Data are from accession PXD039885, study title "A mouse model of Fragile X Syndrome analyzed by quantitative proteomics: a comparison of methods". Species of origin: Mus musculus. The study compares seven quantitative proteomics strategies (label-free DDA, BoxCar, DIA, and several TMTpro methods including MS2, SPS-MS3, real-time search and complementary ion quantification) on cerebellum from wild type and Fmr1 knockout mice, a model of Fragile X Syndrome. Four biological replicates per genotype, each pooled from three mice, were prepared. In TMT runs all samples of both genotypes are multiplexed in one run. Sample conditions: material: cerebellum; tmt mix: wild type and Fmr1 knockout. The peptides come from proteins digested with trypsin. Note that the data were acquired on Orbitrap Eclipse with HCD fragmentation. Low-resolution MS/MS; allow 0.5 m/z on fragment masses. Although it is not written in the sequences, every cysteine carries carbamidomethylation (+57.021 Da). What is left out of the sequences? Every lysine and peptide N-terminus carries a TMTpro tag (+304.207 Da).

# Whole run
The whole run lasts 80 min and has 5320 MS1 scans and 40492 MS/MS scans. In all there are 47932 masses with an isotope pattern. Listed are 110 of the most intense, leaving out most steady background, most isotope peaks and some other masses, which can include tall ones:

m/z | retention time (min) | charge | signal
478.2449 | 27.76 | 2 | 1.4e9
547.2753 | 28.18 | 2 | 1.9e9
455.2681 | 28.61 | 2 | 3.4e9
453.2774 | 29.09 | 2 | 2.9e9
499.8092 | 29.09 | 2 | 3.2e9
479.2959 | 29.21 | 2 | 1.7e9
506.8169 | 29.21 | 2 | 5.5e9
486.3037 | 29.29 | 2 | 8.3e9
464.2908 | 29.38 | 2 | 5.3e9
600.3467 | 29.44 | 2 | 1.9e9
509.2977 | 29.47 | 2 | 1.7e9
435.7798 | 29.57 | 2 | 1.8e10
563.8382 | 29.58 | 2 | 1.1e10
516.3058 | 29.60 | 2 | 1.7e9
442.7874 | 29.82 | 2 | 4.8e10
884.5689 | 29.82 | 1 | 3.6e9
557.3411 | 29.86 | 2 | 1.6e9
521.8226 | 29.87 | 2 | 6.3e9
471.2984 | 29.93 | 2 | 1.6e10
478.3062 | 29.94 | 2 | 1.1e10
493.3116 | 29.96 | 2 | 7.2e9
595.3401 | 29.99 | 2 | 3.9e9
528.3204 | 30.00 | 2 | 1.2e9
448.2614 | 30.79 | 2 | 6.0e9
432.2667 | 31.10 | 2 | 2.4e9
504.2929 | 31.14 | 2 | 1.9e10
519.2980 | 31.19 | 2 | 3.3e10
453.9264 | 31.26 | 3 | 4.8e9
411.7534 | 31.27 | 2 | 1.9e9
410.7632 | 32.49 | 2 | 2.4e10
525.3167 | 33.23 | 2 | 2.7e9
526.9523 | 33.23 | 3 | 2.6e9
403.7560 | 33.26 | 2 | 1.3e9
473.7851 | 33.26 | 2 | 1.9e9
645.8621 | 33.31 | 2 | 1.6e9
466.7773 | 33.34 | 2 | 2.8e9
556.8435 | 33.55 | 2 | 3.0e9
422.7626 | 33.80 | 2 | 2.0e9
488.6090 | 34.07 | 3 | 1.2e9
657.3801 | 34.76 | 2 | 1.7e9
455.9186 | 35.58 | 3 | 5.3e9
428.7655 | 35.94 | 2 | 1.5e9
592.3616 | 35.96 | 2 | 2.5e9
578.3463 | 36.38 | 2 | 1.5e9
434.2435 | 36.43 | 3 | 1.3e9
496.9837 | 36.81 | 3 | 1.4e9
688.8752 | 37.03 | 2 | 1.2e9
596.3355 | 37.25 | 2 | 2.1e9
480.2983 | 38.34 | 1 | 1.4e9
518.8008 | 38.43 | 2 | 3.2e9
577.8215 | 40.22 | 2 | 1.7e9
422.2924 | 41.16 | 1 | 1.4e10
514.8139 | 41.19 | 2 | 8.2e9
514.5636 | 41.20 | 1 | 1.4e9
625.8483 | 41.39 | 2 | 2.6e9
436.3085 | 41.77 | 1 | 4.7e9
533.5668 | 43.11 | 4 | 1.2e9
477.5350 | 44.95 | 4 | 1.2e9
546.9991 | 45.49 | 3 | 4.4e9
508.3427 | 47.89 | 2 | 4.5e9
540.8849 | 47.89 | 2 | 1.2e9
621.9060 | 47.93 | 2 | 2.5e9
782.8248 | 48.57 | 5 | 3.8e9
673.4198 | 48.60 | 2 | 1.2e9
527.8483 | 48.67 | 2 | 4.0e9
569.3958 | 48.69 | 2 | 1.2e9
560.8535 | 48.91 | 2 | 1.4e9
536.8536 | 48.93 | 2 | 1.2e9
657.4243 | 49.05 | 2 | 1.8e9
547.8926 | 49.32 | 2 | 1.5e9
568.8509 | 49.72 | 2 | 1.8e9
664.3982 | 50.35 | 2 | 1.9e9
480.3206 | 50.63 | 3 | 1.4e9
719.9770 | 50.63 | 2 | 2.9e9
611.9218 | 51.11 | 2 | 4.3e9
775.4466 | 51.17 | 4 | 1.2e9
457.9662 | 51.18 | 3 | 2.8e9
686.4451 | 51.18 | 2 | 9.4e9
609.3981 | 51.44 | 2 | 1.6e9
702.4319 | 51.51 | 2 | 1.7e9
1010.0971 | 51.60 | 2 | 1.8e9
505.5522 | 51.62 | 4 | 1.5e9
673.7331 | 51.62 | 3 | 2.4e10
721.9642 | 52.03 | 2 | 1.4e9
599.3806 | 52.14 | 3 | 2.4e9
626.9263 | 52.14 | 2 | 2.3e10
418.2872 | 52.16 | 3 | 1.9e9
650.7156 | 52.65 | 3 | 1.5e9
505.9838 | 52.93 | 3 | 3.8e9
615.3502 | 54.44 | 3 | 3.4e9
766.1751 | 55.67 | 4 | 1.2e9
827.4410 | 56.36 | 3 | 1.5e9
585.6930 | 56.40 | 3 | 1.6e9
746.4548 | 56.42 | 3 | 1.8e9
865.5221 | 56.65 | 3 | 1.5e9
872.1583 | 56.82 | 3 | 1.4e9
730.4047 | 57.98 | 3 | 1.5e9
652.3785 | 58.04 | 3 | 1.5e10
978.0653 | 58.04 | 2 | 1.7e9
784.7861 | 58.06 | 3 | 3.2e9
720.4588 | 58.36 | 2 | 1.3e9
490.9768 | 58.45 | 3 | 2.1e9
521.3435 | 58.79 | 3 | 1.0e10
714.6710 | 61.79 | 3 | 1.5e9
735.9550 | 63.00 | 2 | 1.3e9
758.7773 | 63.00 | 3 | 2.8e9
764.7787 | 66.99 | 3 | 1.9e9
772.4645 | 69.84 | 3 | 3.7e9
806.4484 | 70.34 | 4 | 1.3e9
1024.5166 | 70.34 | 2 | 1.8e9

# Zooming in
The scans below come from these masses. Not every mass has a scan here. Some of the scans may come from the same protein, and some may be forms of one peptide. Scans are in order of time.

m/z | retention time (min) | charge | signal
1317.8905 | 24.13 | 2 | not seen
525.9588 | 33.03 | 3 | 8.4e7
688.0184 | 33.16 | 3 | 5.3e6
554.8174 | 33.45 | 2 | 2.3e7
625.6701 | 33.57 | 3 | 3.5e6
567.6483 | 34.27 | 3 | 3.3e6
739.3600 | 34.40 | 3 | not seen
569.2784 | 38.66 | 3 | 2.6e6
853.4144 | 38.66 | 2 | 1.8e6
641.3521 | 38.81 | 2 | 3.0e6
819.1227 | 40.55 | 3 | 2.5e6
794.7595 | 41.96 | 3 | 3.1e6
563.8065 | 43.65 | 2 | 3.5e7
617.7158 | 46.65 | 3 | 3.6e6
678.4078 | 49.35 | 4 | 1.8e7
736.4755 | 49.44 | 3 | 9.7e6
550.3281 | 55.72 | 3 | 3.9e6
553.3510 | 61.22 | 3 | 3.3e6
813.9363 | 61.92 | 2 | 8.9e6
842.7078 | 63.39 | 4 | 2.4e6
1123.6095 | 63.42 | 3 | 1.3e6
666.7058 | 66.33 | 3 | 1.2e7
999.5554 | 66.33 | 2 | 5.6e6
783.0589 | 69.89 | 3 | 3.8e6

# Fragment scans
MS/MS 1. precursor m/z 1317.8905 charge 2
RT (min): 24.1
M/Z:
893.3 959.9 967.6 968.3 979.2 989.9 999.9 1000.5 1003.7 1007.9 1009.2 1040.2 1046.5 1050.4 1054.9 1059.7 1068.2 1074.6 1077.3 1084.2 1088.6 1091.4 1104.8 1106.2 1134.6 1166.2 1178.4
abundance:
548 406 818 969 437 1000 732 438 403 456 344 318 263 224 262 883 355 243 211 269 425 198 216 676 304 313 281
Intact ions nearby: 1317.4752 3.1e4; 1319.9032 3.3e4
Peptide: no peptide assigned

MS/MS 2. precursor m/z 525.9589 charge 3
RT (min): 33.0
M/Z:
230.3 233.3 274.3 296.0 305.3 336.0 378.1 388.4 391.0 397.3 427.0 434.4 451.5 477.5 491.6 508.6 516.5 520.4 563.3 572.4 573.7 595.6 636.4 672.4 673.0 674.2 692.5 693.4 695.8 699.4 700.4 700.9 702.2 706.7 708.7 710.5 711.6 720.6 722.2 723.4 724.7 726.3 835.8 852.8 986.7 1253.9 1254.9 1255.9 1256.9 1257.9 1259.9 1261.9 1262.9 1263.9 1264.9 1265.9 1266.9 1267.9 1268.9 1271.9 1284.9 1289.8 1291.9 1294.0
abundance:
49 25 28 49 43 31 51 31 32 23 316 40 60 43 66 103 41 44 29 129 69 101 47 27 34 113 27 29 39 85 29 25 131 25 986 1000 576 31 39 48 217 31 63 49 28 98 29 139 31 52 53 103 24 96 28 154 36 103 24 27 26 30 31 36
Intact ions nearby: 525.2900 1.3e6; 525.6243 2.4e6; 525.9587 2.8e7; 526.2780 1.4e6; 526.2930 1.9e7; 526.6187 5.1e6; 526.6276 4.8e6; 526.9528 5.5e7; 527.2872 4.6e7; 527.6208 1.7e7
Peptide: ERFDESGK, near certain, 99%
From: Tubulin polymerization-promoting protein family member 3 (Tppp3, Q9CRB6) (or a close relative)
Marked peaks:
| m/z | ion |
|---|---|
| 296.0 | b2++ |
| 427.0 | b4++ |
| 451.5 | y1 |
| 508.6 | y2 |
| 595.6 | y3 |
| 720.6 | b3-NH3 |
| 724.7 | y4 |
| 852.8 | b4 |
| 986.7 | y6 |

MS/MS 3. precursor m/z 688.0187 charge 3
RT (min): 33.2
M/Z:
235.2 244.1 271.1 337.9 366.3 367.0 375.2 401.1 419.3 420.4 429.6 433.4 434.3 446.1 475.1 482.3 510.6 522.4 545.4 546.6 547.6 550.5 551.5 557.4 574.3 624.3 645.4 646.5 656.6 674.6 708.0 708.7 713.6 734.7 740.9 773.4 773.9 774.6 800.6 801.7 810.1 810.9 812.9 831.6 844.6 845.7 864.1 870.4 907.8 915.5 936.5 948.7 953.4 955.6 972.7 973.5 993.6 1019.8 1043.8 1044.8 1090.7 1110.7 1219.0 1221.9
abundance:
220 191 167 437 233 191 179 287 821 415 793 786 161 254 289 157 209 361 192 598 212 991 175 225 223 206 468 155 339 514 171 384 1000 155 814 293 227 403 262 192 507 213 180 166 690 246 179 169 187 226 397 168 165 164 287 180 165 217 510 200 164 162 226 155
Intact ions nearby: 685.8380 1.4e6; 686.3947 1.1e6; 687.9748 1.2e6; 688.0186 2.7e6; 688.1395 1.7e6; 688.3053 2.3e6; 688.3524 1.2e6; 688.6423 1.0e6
Peptide: QIQGCGAAQAQAQAEAR, near certain, 99%
From: Neurofilament heavy polypeptide (Nefh, P19246)
Marked peaks:
| m/z | ion |
|---|---|
| 375.2 | y3 |
| 433.4 | b1 |
| 434.3 | b1 isotope |
| 522.4 | y10++ |
| 546.6 | b2 |
| 547.6 | b2 isotope |
| 557.4 | y5-NH3 |
| 574.3 | y5 |
| 645.4 | y6 |
| 656.6 | b3-H2O |
| 674.6 | b3 |
| 713.6 | b4-H2O |
| 773.4 | y7 |
| 844.6 | y8 or b14++ |
| 948.7 | b6 |
| 972.7 | y9 |
| 1019.8 | b7 |
| 1043.8 | y10 |
| 1044.8 | y10 isotope |
| 1090.7 | b8 |
| 1219.0 | b9 |

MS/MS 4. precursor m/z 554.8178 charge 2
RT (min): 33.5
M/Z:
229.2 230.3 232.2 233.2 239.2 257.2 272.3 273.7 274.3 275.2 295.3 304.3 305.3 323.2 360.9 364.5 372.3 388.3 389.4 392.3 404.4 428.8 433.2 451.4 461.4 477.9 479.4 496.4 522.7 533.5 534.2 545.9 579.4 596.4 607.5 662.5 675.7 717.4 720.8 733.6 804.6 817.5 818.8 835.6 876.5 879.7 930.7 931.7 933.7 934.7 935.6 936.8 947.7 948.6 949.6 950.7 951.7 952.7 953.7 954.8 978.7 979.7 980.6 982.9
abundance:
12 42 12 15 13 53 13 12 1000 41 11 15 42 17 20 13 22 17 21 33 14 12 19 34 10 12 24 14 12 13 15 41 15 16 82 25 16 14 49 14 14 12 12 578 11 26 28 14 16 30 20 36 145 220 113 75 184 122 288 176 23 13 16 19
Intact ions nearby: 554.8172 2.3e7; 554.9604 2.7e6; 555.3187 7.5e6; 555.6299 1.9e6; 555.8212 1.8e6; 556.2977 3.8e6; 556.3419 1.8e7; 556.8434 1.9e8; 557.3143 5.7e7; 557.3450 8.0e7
Peptide: SSQLDVR, near certain, 99%
From: Transforming growth factor-beta receptor-associated protein 1 (Tgfbrap1, Q3UR70)
Marked peaks:
| m/z | ion |
|---|---|
| 274.3 | y2 |
| 372.3 | y3-NH3 |
| 389.4 | y3 |
| 392.3 | b1 |
| 451.4 | a2 |
| 479.4 | b2 |
| 545.9 | precursor-H2O++ |
| 607.5 | b3 |
| 835.6 | b5 |
| 934.7 | b6 |
| 935.6 | b6 isotope |

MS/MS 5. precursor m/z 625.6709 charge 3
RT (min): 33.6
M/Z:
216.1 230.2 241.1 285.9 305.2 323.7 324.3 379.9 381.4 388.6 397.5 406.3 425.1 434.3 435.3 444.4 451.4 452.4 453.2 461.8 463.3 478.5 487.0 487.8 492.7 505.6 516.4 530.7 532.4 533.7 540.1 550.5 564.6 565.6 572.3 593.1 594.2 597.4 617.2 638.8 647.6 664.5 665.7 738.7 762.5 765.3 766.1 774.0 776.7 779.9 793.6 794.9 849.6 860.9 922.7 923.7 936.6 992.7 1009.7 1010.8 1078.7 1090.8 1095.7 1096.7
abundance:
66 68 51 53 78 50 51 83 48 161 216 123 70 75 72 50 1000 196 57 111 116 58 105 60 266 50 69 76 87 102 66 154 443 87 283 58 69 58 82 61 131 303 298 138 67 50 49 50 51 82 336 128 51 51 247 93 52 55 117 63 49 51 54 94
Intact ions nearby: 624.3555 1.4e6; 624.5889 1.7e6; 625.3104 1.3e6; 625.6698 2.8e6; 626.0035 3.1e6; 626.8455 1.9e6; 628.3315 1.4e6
Peptide: TGSNEESSNTIK, near certain, 99%
From: Exophilin-5 (Exph5, Q0VAV2)
Marked peaks:
| m/z | ion |
|---|---|
| 397.5 | b5++ |
| 406.3 | b1 |
| 451.4 | y1 |
| 452.4 | y1 isotope |
| 461.8 | b6++ |
| 463.3 | b2 |
| 505.6 | b7++ |
| 532.4 | b3-H2O |
| 550.5 | b3 |
| 564.6 | y2 |
| 565.6 | y2 isotope |
| 647.6 | y3-H2O or b10-H2O++ |
| 664.5 | b4 |
| 665.7 | y3 |
| 779.9 | y4 |
| 793.6 | b5 |
| 849.6 | y5-NH3 |
| 922.7 | b6 |
| 923.7 | b6 isotope |
| 1009.7 | b7 |
| 1010.8 | b7 isotope |
| 1078.7 | b8-H2O |
| 1096.7 | b8 |

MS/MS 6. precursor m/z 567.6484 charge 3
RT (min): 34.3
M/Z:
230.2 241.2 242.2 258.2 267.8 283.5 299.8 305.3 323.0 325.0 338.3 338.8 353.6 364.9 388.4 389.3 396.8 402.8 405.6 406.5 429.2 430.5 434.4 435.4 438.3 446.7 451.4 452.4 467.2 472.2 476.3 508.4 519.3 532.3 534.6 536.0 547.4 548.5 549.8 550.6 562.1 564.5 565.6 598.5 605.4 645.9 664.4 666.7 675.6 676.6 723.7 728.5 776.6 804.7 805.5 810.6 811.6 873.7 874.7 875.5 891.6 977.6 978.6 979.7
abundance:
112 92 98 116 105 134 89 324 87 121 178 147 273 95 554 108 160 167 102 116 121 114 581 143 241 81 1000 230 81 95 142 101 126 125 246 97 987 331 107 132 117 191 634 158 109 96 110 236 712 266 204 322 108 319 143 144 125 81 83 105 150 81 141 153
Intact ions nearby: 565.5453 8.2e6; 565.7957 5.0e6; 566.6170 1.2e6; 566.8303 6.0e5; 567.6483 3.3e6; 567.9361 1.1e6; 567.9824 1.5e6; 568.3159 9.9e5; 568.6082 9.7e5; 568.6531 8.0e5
Peptide: ELQESSGTNK, near certain, 99%
From: Trimethylguanosine synthase (Tgs1, Q923W1)
Marked peaks:
| m/z | ion |
|---|---|
| 434.4 | b1 |
| 435.4 | b1 isotope |
| 446.7 | b5++ |
| 451.4 | y1 |
| 452.4 | y1 isotope |
| 547.4 | b2 |
| 548.5 | b2 isotope |
| 562.1 | precursor-H2O+++ |
| 565.6 | y2 |
| 666.7 | y3 |
| 675.6 | b3 |
| 676.6 | b3 isotope |
| 723.7 | y4 |
| 804.7 | b4 |
| 810.6 | y5 |
| 891.6 | b5 |
| 978.6 | b6 |

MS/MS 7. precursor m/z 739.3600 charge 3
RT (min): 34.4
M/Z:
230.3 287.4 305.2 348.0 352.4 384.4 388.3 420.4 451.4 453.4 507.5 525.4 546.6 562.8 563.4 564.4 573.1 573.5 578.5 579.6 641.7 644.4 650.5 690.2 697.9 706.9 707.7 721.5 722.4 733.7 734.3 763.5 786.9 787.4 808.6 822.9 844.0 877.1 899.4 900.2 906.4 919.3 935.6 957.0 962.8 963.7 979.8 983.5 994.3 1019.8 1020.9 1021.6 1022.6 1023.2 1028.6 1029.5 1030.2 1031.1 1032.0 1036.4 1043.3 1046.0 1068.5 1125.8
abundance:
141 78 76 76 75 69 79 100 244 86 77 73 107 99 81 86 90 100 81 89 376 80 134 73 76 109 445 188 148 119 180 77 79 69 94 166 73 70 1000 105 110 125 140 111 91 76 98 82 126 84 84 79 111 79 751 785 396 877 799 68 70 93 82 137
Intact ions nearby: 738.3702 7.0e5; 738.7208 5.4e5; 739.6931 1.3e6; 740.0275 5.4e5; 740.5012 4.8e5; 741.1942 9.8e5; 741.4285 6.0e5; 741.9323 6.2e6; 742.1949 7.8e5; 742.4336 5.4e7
Peptide: DSAQNDRYGFNAPATER, near certain, 99%
From: Exophilin-5 (Exph5, Q0VAV2)
Marked peaks:
| m/z | ion |
|---|---|
| 420.4 | b1 |
| 453.4 | y8++ |
| 507.5 | b2 |
| 546.6 | b7++ |
| 563.4 | y10++ |
| 573.5 | y5 |
| 641.7 | y11++ |
| 644.4 | y6 |
| 733.7 | precursor-H2O+++ |
| 786.9 | b11++ |
| 822.9 | b12++ |
| 899.4 | y16++ |
| 906.4 | b14++ |
| 935.6 | b6 |
| 957.0 | b15++ |
| 1021.6 | b16++ |

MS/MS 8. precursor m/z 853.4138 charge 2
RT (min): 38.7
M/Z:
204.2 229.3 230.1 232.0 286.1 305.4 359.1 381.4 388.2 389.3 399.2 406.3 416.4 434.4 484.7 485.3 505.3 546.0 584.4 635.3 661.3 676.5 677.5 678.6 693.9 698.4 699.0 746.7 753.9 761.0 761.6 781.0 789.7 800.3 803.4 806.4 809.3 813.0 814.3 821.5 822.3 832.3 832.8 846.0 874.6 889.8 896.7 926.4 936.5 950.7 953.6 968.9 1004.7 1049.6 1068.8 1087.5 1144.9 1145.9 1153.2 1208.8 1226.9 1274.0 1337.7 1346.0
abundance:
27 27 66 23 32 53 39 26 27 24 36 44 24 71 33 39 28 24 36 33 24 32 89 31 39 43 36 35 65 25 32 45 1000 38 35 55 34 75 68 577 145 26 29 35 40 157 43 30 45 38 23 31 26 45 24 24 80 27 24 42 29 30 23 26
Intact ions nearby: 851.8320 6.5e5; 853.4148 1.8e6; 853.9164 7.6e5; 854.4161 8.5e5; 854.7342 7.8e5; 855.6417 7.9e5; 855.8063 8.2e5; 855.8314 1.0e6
Peptide: EGM[+15.9949]DM[+15.9949]NYIIQR, near certain, 98%
From: SAP30-binding protein (Sap30bp, Q02614)
Marked peaks:
| m/z | ion |
|---|---|
| 286.1 | y2-NH3 |
| 399.2 | y3-NH3 |
| 406.3 | a1 |
| 416.4 | y3 |
| 434.4 | b1 |
| 806.4 | y6 |
| 936.5 | y7-NH3 |
| 953.6 | y7 |

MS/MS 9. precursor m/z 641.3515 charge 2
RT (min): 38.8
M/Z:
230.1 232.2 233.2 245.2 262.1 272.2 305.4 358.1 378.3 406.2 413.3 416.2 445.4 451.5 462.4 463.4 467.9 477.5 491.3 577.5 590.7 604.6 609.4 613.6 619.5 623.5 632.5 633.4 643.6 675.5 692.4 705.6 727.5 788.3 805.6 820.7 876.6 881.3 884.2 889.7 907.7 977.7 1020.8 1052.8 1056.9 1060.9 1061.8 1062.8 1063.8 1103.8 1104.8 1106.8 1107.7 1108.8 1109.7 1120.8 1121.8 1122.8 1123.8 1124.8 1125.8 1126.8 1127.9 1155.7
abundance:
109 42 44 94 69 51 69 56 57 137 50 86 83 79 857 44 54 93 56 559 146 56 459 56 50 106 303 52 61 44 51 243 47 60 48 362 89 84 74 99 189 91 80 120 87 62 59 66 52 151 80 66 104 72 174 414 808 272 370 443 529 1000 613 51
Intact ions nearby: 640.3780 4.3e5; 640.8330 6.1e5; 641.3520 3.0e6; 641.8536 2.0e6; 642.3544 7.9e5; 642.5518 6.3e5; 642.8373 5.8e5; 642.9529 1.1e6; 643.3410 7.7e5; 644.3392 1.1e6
Peptide: TAIDDSLSR, near certain, 99%
From: Exophilin-5 (Exph5, Q0VAV2)
Marked peaks:
| m/z | ion |
|---|---|
| 245.2 | y2-NH3 |
| 378.3 | a1 |
| 406.2 | b1 |
| 445.4 | y4-NH3 |
| 462.4 | y4 |
| 463.4 | y4 isotope |
| 477.5 | b2 |
| 577.5 | y5 |
| 590.7 | b3 |
| 632.5 | precursor-H2O++ |
| 675.5 | y6-NH3 |
| 692.4 | y6 |
| 705.6 | b4 |
| 805.6 | y7 |
| 820.7 | b5 |
| 876.6 | y8 |
| 889.7 | b6-H2O |
| 907.7 | b6 |
| 1020.8 | b7 |
| 1107.7 | b8 |
| 1108.8 | b8 isotope |

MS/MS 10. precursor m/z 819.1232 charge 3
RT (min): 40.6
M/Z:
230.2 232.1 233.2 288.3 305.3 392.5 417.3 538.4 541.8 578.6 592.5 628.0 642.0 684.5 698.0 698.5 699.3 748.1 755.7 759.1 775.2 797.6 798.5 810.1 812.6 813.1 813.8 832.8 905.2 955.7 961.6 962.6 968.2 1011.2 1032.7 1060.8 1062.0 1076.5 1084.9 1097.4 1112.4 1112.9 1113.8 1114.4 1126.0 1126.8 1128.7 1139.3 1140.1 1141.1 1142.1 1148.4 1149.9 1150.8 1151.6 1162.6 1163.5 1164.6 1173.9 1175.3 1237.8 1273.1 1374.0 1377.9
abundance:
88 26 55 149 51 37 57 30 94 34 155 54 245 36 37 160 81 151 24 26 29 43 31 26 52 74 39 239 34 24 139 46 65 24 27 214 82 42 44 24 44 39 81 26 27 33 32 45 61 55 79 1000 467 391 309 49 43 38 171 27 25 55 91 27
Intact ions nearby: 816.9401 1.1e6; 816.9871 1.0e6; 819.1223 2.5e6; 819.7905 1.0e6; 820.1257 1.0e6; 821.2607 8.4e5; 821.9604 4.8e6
Peptide: SEKETVIVEGQTEEIR, near certain, 99%
From: Neurofilament heavy polypeptide (Nefh, P19246)
Marked peaks:
| m/z | ion |
|---|---|
| 288.3 | y2 |
| 392.5 | b1 |
| 541.8 | b4++ |
| 592.5 | b5++ |
| 642.0 | b6++ |
| 698.5 | b7++ |
| 748.1 | b8++ |
| 832.8 | y7 |
| 905.2 | b11++ |
| 955.7 | b12++ |
| 961.6 | y8 |
| 962.6 | y8 isotope |
| 968.2 | y14++ |
| 1032.7 | y15++ |
| 1060.8 | y9 |
| 1084.9 | b14++ |
| 1173.9 | y10 |
| 1273.1 | y11 |
| 1374.0 | y12 |

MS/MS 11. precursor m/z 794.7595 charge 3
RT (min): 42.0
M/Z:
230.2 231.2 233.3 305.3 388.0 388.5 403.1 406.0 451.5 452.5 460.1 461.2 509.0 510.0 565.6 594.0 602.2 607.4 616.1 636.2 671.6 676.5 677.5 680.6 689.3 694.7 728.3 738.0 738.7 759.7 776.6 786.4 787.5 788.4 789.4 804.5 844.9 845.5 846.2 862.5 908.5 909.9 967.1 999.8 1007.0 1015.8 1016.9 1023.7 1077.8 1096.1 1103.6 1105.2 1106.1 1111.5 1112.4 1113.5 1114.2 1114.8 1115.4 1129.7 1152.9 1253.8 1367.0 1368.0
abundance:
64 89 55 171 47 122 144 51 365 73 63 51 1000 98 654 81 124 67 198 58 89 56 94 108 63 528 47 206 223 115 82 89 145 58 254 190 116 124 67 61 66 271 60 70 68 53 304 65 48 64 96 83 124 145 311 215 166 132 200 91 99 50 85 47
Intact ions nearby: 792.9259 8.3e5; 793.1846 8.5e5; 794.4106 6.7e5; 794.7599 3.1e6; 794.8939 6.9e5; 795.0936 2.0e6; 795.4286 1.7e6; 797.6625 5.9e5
Peptide: RTLEPDLTEDDVENK, near certain, 99%
From: Transcriptional repressor p66 alpha (Gatad2a, Q8CHY6)
Marked peaks:
| m/z | ion |
|---|---|
| 403.1 | b4++ |
| 451.5 | y1 |
| 452.5 | y1 isotope |
| 509.0 | b6++ |
| 565.6 | y2 |
| 616.1 | b8++ |
| 671.6 | b9-H2O++ |
| 676.5 | y3-H2O |
| 680.6 | b9++ |
| 694.7 | y3 |
| 738.0 | b10++ |
| 776.6 | y4-NH3 or a4 |
| 804.5 | b4 |
| 908.5 | y5 |
| 909.9 | b13++ |
| 999.8 | b6-NH3 |
| 1016.9 | b6 |
| 1023.7 | y6 |
| 1129.7 | b7 |
| 1152.9 | y7 |
| 1253.8 | y8 |
| 1367.0 | y9 |
| 1368.0 | y9 isotope |

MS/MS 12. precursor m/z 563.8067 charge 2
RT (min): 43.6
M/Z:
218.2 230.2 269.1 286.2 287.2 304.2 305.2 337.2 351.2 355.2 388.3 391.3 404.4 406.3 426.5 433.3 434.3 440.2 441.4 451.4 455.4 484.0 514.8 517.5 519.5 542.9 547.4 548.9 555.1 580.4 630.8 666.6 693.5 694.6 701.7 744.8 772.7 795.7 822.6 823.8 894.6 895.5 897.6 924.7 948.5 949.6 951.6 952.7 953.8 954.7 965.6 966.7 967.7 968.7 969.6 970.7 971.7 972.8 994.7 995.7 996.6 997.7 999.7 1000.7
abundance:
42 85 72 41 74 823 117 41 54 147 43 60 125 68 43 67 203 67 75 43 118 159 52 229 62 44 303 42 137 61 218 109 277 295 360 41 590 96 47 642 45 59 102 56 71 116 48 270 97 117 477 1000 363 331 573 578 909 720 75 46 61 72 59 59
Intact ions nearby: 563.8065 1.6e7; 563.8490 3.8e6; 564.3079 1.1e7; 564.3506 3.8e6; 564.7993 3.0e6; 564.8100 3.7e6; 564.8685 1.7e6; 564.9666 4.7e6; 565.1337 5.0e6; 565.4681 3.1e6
Peptide: QNGPHGGR, long shot, 35% or another sequence or form, likely, 65%
From: Catenin alpha like 1 (Ctnnal1, B1AZA7), if the peptide is right
Marked peaks:
| m/z | ion |
|---|---|
| 426.5 | y4 |
| 433.3 | b1 |
| 519.5 | a2 |
| 547.4 | b2 |
| 555.1 | precursor-H2O++ |
| 580.4 | y6 |
| 694.6 | y7 |
| 701.7 | b4 |
| 895.5 | b6 |
| 924.7 | a7 |
| 952.7 | b7 |
| 953.8 | b7 isotope |

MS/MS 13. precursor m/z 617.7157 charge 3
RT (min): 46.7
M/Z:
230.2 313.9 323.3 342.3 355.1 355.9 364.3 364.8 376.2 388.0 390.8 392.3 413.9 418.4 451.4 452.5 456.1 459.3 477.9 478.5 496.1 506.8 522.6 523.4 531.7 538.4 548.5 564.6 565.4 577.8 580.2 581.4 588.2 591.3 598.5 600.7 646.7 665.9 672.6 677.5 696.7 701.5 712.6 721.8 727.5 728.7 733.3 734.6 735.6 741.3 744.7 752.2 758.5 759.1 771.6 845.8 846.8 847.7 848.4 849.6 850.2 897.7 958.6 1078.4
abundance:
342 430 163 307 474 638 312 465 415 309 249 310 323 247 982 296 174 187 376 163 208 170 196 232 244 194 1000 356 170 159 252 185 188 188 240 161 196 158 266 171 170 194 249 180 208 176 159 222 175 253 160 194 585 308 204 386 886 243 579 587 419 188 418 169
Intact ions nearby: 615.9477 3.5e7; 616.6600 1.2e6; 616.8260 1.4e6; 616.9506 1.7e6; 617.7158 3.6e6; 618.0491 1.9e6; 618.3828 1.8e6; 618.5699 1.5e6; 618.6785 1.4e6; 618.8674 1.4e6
Peptide: ALHTVQYGLLK, near certain, 99%
From: Nucleoporin NUP188 (Nup188, Q6ZQH8)
Marked peaks:
| m/z | ion |
|---|---|
| 313.9 | b3++ |
| 364.3 | b4++ |
| 376.2 | b1 |
| 413.9 | b5++ |
| 451.4 | y1 |
| 452.5 | y1 isotope |
| 477.9 | b6++ |
| 564.6 | y2 |
| 565.4 | y2 isotope |
| 588.2 | b8++ |
| 598.5 | a3 |
| 677.5 | y3 |
| 727.5 | b4 |
| 734.6 | y4 |
| 897.7 | y5 |

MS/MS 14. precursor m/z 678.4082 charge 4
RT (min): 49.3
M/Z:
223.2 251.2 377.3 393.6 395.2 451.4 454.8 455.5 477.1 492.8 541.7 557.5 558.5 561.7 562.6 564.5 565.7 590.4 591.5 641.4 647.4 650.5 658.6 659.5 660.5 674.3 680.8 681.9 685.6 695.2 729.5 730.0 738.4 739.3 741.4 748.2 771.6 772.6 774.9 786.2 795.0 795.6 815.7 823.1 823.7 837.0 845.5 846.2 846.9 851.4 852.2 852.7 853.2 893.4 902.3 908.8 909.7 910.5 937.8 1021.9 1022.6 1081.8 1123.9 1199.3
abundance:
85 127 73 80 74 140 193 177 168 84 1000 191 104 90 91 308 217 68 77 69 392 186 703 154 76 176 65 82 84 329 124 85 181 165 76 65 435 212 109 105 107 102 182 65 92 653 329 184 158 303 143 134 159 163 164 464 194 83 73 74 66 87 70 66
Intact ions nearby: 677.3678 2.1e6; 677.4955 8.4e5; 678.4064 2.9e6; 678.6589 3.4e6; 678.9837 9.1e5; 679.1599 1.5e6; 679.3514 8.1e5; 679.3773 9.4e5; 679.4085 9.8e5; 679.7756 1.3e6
Peptide: NTKEPPLSLTIHLTSPVVR, near certain, 99%
From: Interleukin enhancer-binding factor 3 (Ilf3, Q9Z1X4)
Marked peaks:
| m/z | ion |
|---|---|
| 477.1 | b3++ |
| 541.7 | b4++ |
| 557.5 | y5 |
| 641.4 | y6-NH3 |
| 658.6 | y6 |
| 659.5 | y6 isotope |
| 674.3 | precursor-H2O++++ |
| 695.2 | b7++ |
| 748.2 | b15+++ |
| 771.6 | y7 |
| 772.6 | y7 isotope |
| 786.2 | b9-H2O++ |
| 795.0 | b9++ |
| 815.7 | y15++ |
| 845.5 | b10++ |
| 902.3 | b11++ |
| 908.8 | y8 |
| 909.7 | y8 isotope |
| 1021.9 | y9 |
| 1081.8 | b4 |

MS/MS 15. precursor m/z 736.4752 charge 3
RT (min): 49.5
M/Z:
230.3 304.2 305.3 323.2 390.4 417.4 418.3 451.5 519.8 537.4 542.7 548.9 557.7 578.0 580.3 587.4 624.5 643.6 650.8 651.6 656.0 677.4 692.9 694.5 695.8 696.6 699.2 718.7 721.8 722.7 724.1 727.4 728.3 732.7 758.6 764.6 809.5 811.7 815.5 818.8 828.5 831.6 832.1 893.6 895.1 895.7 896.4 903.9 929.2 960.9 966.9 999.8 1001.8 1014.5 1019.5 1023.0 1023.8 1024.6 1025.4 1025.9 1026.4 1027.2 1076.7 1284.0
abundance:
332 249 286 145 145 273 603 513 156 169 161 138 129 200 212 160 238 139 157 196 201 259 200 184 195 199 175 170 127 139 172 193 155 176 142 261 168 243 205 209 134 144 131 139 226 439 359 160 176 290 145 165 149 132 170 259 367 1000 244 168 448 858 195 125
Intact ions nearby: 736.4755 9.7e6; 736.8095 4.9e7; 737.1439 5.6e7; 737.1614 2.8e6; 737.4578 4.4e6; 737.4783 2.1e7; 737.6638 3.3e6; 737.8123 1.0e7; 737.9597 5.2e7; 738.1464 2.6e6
Peptide: no confident match

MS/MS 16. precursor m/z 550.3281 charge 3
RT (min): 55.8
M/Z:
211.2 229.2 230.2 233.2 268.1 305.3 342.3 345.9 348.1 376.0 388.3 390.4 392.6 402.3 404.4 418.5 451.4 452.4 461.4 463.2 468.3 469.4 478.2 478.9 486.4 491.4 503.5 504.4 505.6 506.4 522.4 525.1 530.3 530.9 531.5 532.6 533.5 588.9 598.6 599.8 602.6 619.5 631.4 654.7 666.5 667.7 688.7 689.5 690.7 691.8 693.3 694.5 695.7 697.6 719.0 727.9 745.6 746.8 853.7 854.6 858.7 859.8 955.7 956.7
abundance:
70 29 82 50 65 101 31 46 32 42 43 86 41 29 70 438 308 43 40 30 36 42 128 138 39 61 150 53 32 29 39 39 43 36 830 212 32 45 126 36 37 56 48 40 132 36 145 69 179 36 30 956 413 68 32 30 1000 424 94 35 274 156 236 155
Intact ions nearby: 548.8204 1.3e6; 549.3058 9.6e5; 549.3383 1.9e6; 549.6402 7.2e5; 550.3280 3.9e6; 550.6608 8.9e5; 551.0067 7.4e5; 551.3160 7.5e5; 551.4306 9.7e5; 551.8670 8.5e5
Peptide: LLYPLGGQTNLR, near certain, 99%
From: Nucleoporin NUP188 (Nup188, Q6ZQH8)
Marked peaks:
| m/z | ion |
|---|---|
| 418.5 | b1 |
| 478.2 | y9++ |
| 503.5 | y4 |
| 504.4 | y4 isotope |
| 531.5 | b2 |
| 532.6 | b2 isotope |
| 688.7 | y6 |
| 689.5 | y6 isotope |
| 694.5 | b3 |
| 745.6 | y7 |
| 746.8 | y7 isotope |
| 858.7 | y8 |
| 859.8 | y8 isotope |
| 955.7 | y9 |
| 956.7 | y9 isotope |

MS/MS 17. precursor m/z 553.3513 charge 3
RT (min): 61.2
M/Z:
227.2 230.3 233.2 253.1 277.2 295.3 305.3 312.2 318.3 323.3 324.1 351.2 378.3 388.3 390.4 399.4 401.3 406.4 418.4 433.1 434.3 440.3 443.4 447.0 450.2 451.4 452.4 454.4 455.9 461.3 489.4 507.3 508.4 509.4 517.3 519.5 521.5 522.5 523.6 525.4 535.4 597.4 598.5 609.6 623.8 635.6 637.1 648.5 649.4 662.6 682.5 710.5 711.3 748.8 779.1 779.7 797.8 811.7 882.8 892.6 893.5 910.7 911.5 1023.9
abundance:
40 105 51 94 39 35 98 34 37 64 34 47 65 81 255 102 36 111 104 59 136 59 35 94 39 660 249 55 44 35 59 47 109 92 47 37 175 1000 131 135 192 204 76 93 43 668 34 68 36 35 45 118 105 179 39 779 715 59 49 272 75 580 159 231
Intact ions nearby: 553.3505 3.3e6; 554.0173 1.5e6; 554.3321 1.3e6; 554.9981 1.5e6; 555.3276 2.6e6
Peptide: EYLSIIIAK, near certain, 99%
From: Contactin-associated protein-like 4 (Cntnap4, Q99P47)
Marked peaks:
| m/z | ion |
|---|---|
| 390.4 | b4-H2O++ |
| 399.4 | b4++ |
| 406.4 | a1 |
| 434.3 | b1 |
| 447.0 | b5-H2O++ |
| 451.4 | y1 |
| 452.4 | y1 isotope |
| 455.9 | b5++ |
| 522.5 | y2 |
| 523.6 | y2 isotope |
| 597.4 | b2 |
| 598.5 | b2 isotope |
| 635.6 | y3 |
| 682.5 | a3 |
| 710.5 | b3 |
| 748.8 | y4 |
| 797.8 | b4 |
| 892.6 | b5-H2O |
| 893.5 | b5-H2O isotope |
| 910.7 | b5 |
| 911.5 | b5 isotope |
| 1023.9 | b6 |

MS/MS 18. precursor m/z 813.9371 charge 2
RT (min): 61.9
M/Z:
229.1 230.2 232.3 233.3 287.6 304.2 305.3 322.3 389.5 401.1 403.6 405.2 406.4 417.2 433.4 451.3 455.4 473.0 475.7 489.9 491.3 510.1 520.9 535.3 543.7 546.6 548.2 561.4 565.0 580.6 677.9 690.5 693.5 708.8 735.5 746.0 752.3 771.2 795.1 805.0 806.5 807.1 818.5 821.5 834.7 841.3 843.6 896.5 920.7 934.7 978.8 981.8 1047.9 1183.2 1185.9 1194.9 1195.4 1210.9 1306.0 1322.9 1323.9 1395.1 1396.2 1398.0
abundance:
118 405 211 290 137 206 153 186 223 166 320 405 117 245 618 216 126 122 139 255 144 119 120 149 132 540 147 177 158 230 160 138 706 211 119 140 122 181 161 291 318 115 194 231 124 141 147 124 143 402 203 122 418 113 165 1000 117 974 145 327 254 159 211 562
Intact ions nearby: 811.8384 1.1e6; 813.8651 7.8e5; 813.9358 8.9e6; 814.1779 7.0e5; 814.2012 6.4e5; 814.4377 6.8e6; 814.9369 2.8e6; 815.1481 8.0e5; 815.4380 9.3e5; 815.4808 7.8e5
Peptide: TLLSSQLEM[+15.9949]ER, very likely, 90%
From: TATA element modulatory factor (Tmf1, B9EKI3)
Marked peaks:
| m/z | ion |
|---|---|
| 304.2 | y2 |
| 451.3 | y3 |
| 491.3 | a2 |
| 580.6 | y4 |
| 693.5 | y5 |
| 805.0 | precursor-H2O++ |
| 806.5 | b5 |
| 821.5 | y6 |
| 934.7 | b6 |
| 1047.9 | b7 |
| 1306.0 | b9-H2O |

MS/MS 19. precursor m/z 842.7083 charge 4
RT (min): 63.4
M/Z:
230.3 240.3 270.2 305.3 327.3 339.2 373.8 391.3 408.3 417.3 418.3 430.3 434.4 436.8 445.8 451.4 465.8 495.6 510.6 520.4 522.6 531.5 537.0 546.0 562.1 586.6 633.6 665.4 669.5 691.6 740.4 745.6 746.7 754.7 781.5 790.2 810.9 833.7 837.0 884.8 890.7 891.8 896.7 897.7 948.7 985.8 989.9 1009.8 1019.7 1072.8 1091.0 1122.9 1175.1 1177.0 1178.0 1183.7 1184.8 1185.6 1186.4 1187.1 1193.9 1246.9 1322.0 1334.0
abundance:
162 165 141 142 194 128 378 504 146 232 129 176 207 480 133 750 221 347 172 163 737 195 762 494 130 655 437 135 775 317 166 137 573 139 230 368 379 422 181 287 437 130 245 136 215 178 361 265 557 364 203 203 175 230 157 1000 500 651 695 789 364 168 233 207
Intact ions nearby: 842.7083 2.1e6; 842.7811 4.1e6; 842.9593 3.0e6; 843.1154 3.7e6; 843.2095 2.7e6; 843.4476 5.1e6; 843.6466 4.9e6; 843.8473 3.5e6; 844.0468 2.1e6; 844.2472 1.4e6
Peptide: TNLLSGVTVSALSADTSLSSSSTGSAFAK, near certain, 99%
From: Mitochondrial antiviral-signaling protein (Mavs, Q8VCF0)
Marked peaks:
| m/z | ion |
|---|---|
| 451.4 | y1 |
| 520.4 | b2 |
| 522.6 | y2 |
| 537.0 | y8++ |
| 633.6 | b3 |
| 669.5 | y3 |
| 746.7 | b4 |
| 833.7 | b5 |
| 884.8 | y6 |
| 890.7 | b6 |
| 891.8 | b6 isotope |
| 985.8 | y7 |
| 989.9 | b7 |
| 1072.8 | y8 |
| 1246.9 | y10 |
| 1334.0 | y11 |

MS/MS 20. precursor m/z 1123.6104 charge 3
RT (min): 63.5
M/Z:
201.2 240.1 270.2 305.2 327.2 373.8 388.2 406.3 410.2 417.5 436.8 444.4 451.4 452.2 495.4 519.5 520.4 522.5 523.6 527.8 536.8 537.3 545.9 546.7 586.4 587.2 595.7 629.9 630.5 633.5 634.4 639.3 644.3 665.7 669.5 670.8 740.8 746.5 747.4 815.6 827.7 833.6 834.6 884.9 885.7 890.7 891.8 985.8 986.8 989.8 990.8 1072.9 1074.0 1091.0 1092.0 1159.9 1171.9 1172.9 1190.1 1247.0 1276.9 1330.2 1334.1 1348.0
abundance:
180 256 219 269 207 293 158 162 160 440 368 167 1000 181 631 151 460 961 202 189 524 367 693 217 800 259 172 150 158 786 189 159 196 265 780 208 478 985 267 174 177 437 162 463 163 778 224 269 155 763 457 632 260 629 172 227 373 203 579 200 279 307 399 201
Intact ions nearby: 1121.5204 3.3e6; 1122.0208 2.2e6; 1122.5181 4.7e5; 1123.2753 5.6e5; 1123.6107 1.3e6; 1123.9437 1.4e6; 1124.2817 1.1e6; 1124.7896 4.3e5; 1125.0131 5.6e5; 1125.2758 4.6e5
Peptide: TNLLSGVTVSALSADTSLSSSSTGSAFAK at M+1, near certain, 99%
From: Mitochondrial antiviral-signaling protein (Mavs, Q8VCF0)
Marked peaks:
| m/z | ion |
|---|---|
| 406.3 | b1 |
| 451.4 | y1 |
| 520.4 | b2 |
| 522.5 | y2 |
| 523.6 | y2 isotope |
| 595.7 | b9++ |
| 633.5 | b3 |
| 634.4 | b3 isotope |
| 669.5 | y3 |
| 740.8 | y4 |
| 746.5 | b4 |
| 747.4 | b4 isotope |
| 815.6 | b5-H2O |
| 827.7 | y5 |
| 833.6 | b5 |
| 834.6 | b5 isotope |
| 884.9 | y6 |
| 885.7 | y6 isotope |
| 890.7 | b6 |
| 891.8 | b6 isotope |
| 985.8 | y7 |
| 986.8 | y7 isotope |
| 989.8 | b7 |
| 990.8 | b7 isotope |
| 1072.9 | y8 |
| 1074.0 | y8 isotope |
| 1159.9 | y9 |
| 1171.9 | b9-H2O |
| 1172.9 | b9-H2O isotope |
| 1190.1 | b9 or y22++ |
| 1247.0 | y10 |
| 1276.9 | b10 |
| 1334.1 | y11 |
| 1348.0 | b11 |

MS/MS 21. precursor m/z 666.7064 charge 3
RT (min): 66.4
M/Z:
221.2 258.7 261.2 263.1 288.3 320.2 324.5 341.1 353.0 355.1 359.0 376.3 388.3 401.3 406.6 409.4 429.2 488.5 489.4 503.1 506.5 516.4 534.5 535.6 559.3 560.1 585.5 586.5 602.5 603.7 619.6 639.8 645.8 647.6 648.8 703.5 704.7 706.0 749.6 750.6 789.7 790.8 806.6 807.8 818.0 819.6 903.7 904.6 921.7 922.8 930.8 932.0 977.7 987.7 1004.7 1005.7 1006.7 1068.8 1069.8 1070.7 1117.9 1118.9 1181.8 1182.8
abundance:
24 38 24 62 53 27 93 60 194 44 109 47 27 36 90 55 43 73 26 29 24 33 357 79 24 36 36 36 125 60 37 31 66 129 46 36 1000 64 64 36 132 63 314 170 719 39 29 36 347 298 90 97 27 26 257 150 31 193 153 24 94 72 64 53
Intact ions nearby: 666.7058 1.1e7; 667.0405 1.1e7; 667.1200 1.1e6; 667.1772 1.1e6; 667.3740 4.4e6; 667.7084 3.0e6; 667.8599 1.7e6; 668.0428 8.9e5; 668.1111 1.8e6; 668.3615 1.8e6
Peptide: TQLGLLM[+15.9949]DGFNSLLR, near certain, 99%
From: Phosphatidylinositol-3-phosphatase SAC1 (Sacm1l, Q9EP69)
Marked peaks:
| m/z | ion |
|---|---|
| 324.5 | b3++ |
| 353.0 | b4++ |
| 406.6 | b1 |
| 488.5 | y4 |
| 489.4 | y4 isotope |
| 506.5 | a2 |
| 534.5 | b2 |
| 535.6 | b2 isotope |
| 585.5 | y5-NH3 |
| 602.5 | y5 |
| 603.7 | y5 isotope |
| 619.6 | a3 |
| 647.6 | b3 |
| 704.7 | b4 |
| 749.6 | y6 |
| 750.6 | y6 isotope |
| 789.7 | a5 or y7-NH3 |
| 806.6 | y7 |
| 807.8 | y7 isotope |
| 921.7 | y8 |
| 930.8 | b6 |
| 1068.8 | y9 |
| 1069.8 | y9 isotope |
| 1181.8 | y10 |
| 1182.8 | y10 isotope |

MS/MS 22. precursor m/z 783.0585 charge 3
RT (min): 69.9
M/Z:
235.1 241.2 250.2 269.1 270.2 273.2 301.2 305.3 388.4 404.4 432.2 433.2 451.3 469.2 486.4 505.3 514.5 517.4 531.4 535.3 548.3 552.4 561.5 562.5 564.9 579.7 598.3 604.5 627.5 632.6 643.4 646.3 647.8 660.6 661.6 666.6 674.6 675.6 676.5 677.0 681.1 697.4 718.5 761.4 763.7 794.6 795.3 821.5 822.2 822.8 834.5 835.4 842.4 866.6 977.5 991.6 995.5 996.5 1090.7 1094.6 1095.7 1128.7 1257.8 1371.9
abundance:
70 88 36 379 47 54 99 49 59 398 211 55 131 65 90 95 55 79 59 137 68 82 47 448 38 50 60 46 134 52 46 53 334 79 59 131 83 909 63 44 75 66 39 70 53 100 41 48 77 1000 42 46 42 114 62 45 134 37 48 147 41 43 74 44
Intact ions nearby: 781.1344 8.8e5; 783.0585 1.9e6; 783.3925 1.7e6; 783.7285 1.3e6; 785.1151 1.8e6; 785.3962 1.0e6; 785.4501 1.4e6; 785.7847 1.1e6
Peptide: VTGLFPGNYVESIMHYTD, near certain, 99%
From: Abl interactor 1 (Abi1, Q8CBW3)
Marked peaks:
| m/z | ion |
|---|---|
| 235.1 | y2 |
| 404.4 | b1 |
| 505.3 | b2 |
| 517.4 | y4-H2O |
| 535.3 | y4 |
| 562.5 | b3 |
| 627.5 | b9++ |
| 666.6 | y5 |
| 675.6 | b4 |
| 676.5 | b4 isotope |
| 677.0 | b10++ |
| 761.4 | y6-H2O |
| 763.7 | y13++ |
| 794.6 | a5 |
| 822.8 | b5 |
| 866.6 | y7 |
| 977.5 | y8-H2O |
| 995.5 | y8 |
| 996.5 | y8 isotope |
| 1090.7 | b8 |
| 1094.6 | y9 |
| 1095.7 | y9 isotope |
| 1257.8 | y10 |

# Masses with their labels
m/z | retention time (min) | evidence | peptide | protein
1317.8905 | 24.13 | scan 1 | unassigned | -
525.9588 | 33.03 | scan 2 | ERFDESGK | Tppp3 (or a close relative)
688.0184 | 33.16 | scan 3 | QIQGCGAAQAQAQAEAR | Nefh
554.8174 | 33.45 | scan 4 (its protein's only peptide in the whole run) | SSQLDVR | Tgfbrap1 (rests on one peptide)
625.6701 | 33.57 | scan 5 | TGSNEESSNTIK | Exph5
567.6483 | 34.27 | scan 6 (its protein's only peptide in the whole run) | ELQESSGTNK | Tgs1 (rests on one peptide)
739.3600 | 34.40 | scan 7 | DSAQNDRYGFNAPATER | Exph5
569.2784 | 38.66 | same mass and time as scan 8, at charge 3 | EGM[+15.9949]DM[+15.9949]NYIIQR | Sap30bp
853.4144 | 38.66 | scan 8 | EGM[+15.9949]DM[+15.9949]NYIIQR | Sap30bp
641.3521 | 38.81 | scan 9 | TAIDDSLSR | Exph5
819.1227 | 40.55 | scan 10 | SEKETVIVEGQTEEIR | Nefh
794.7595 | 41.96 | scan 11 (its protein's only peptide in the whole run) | RTLEPDLTEDDVENK | Gatad2a (rests on one peptide)
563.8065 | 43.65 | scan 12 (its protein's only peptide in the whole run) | QNGPHGGR (only a guess) | Ctnnal1, if the peptide is right (rests on one peptide)
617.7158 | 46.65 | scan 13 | ALHTVQYGLLK | Nup188
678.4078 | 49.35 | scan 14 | NTKEPPLSLTIHLTSPVVR | Ilf3
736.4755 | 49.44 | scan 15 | unassigned | -
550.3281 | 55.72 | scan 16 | LLYPLGGQTNLR | Nup188
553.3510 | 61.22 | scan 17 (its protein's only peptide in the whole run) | EYLSIIIAK | Cntnap4 (rests on one peptide)
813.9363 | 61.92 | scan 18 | TLLSSQLEM[+15.9949]ER | Tmf1
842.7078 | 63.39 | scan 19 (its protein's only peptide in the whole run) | TNLLSGVTVSALSADTSLSSSSTGSAFAK | Mavs (rests on one peptide)
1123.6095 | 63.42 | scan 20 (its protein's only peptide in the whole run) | TNLLSGVTVSALSADTSLSSSSTGSAFAK at M+1 | Mavs (rests on one peptide)
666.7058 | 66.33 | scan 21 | TQLGLLM[+15.9949]DGFNSLLR | Sacm1l
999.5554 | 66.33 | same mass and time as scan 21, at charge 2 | TQLGLLM[+15.9949]DGFNSLLR | Sacm1l
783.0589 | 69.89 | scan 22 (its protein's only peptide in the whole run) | VTGLFPGNYVESIMHYTD | Abi1 (rests on one peptide)

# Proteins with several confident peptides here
- Scans 3 and 10: 2 peptides of Neurofilament heavy polypeptide (Nefh, P19246). These scans cover residues 242-258 and 448-463 of its 1090 residues.
- Scans 5, 7 and 9: 3 peptides of Exophilin-5 (Exph5, Q0VAV2). These scans cover residues 742-758, 826-837 and 1366-1374 of its 1960 residues.
- Scans 13 and 16: 2 peptides of Nucleoporin NUP188 (Nup188, Q6ZQH8). These scans cover residues 501-512 and 1556-1566 of its 1759 residues.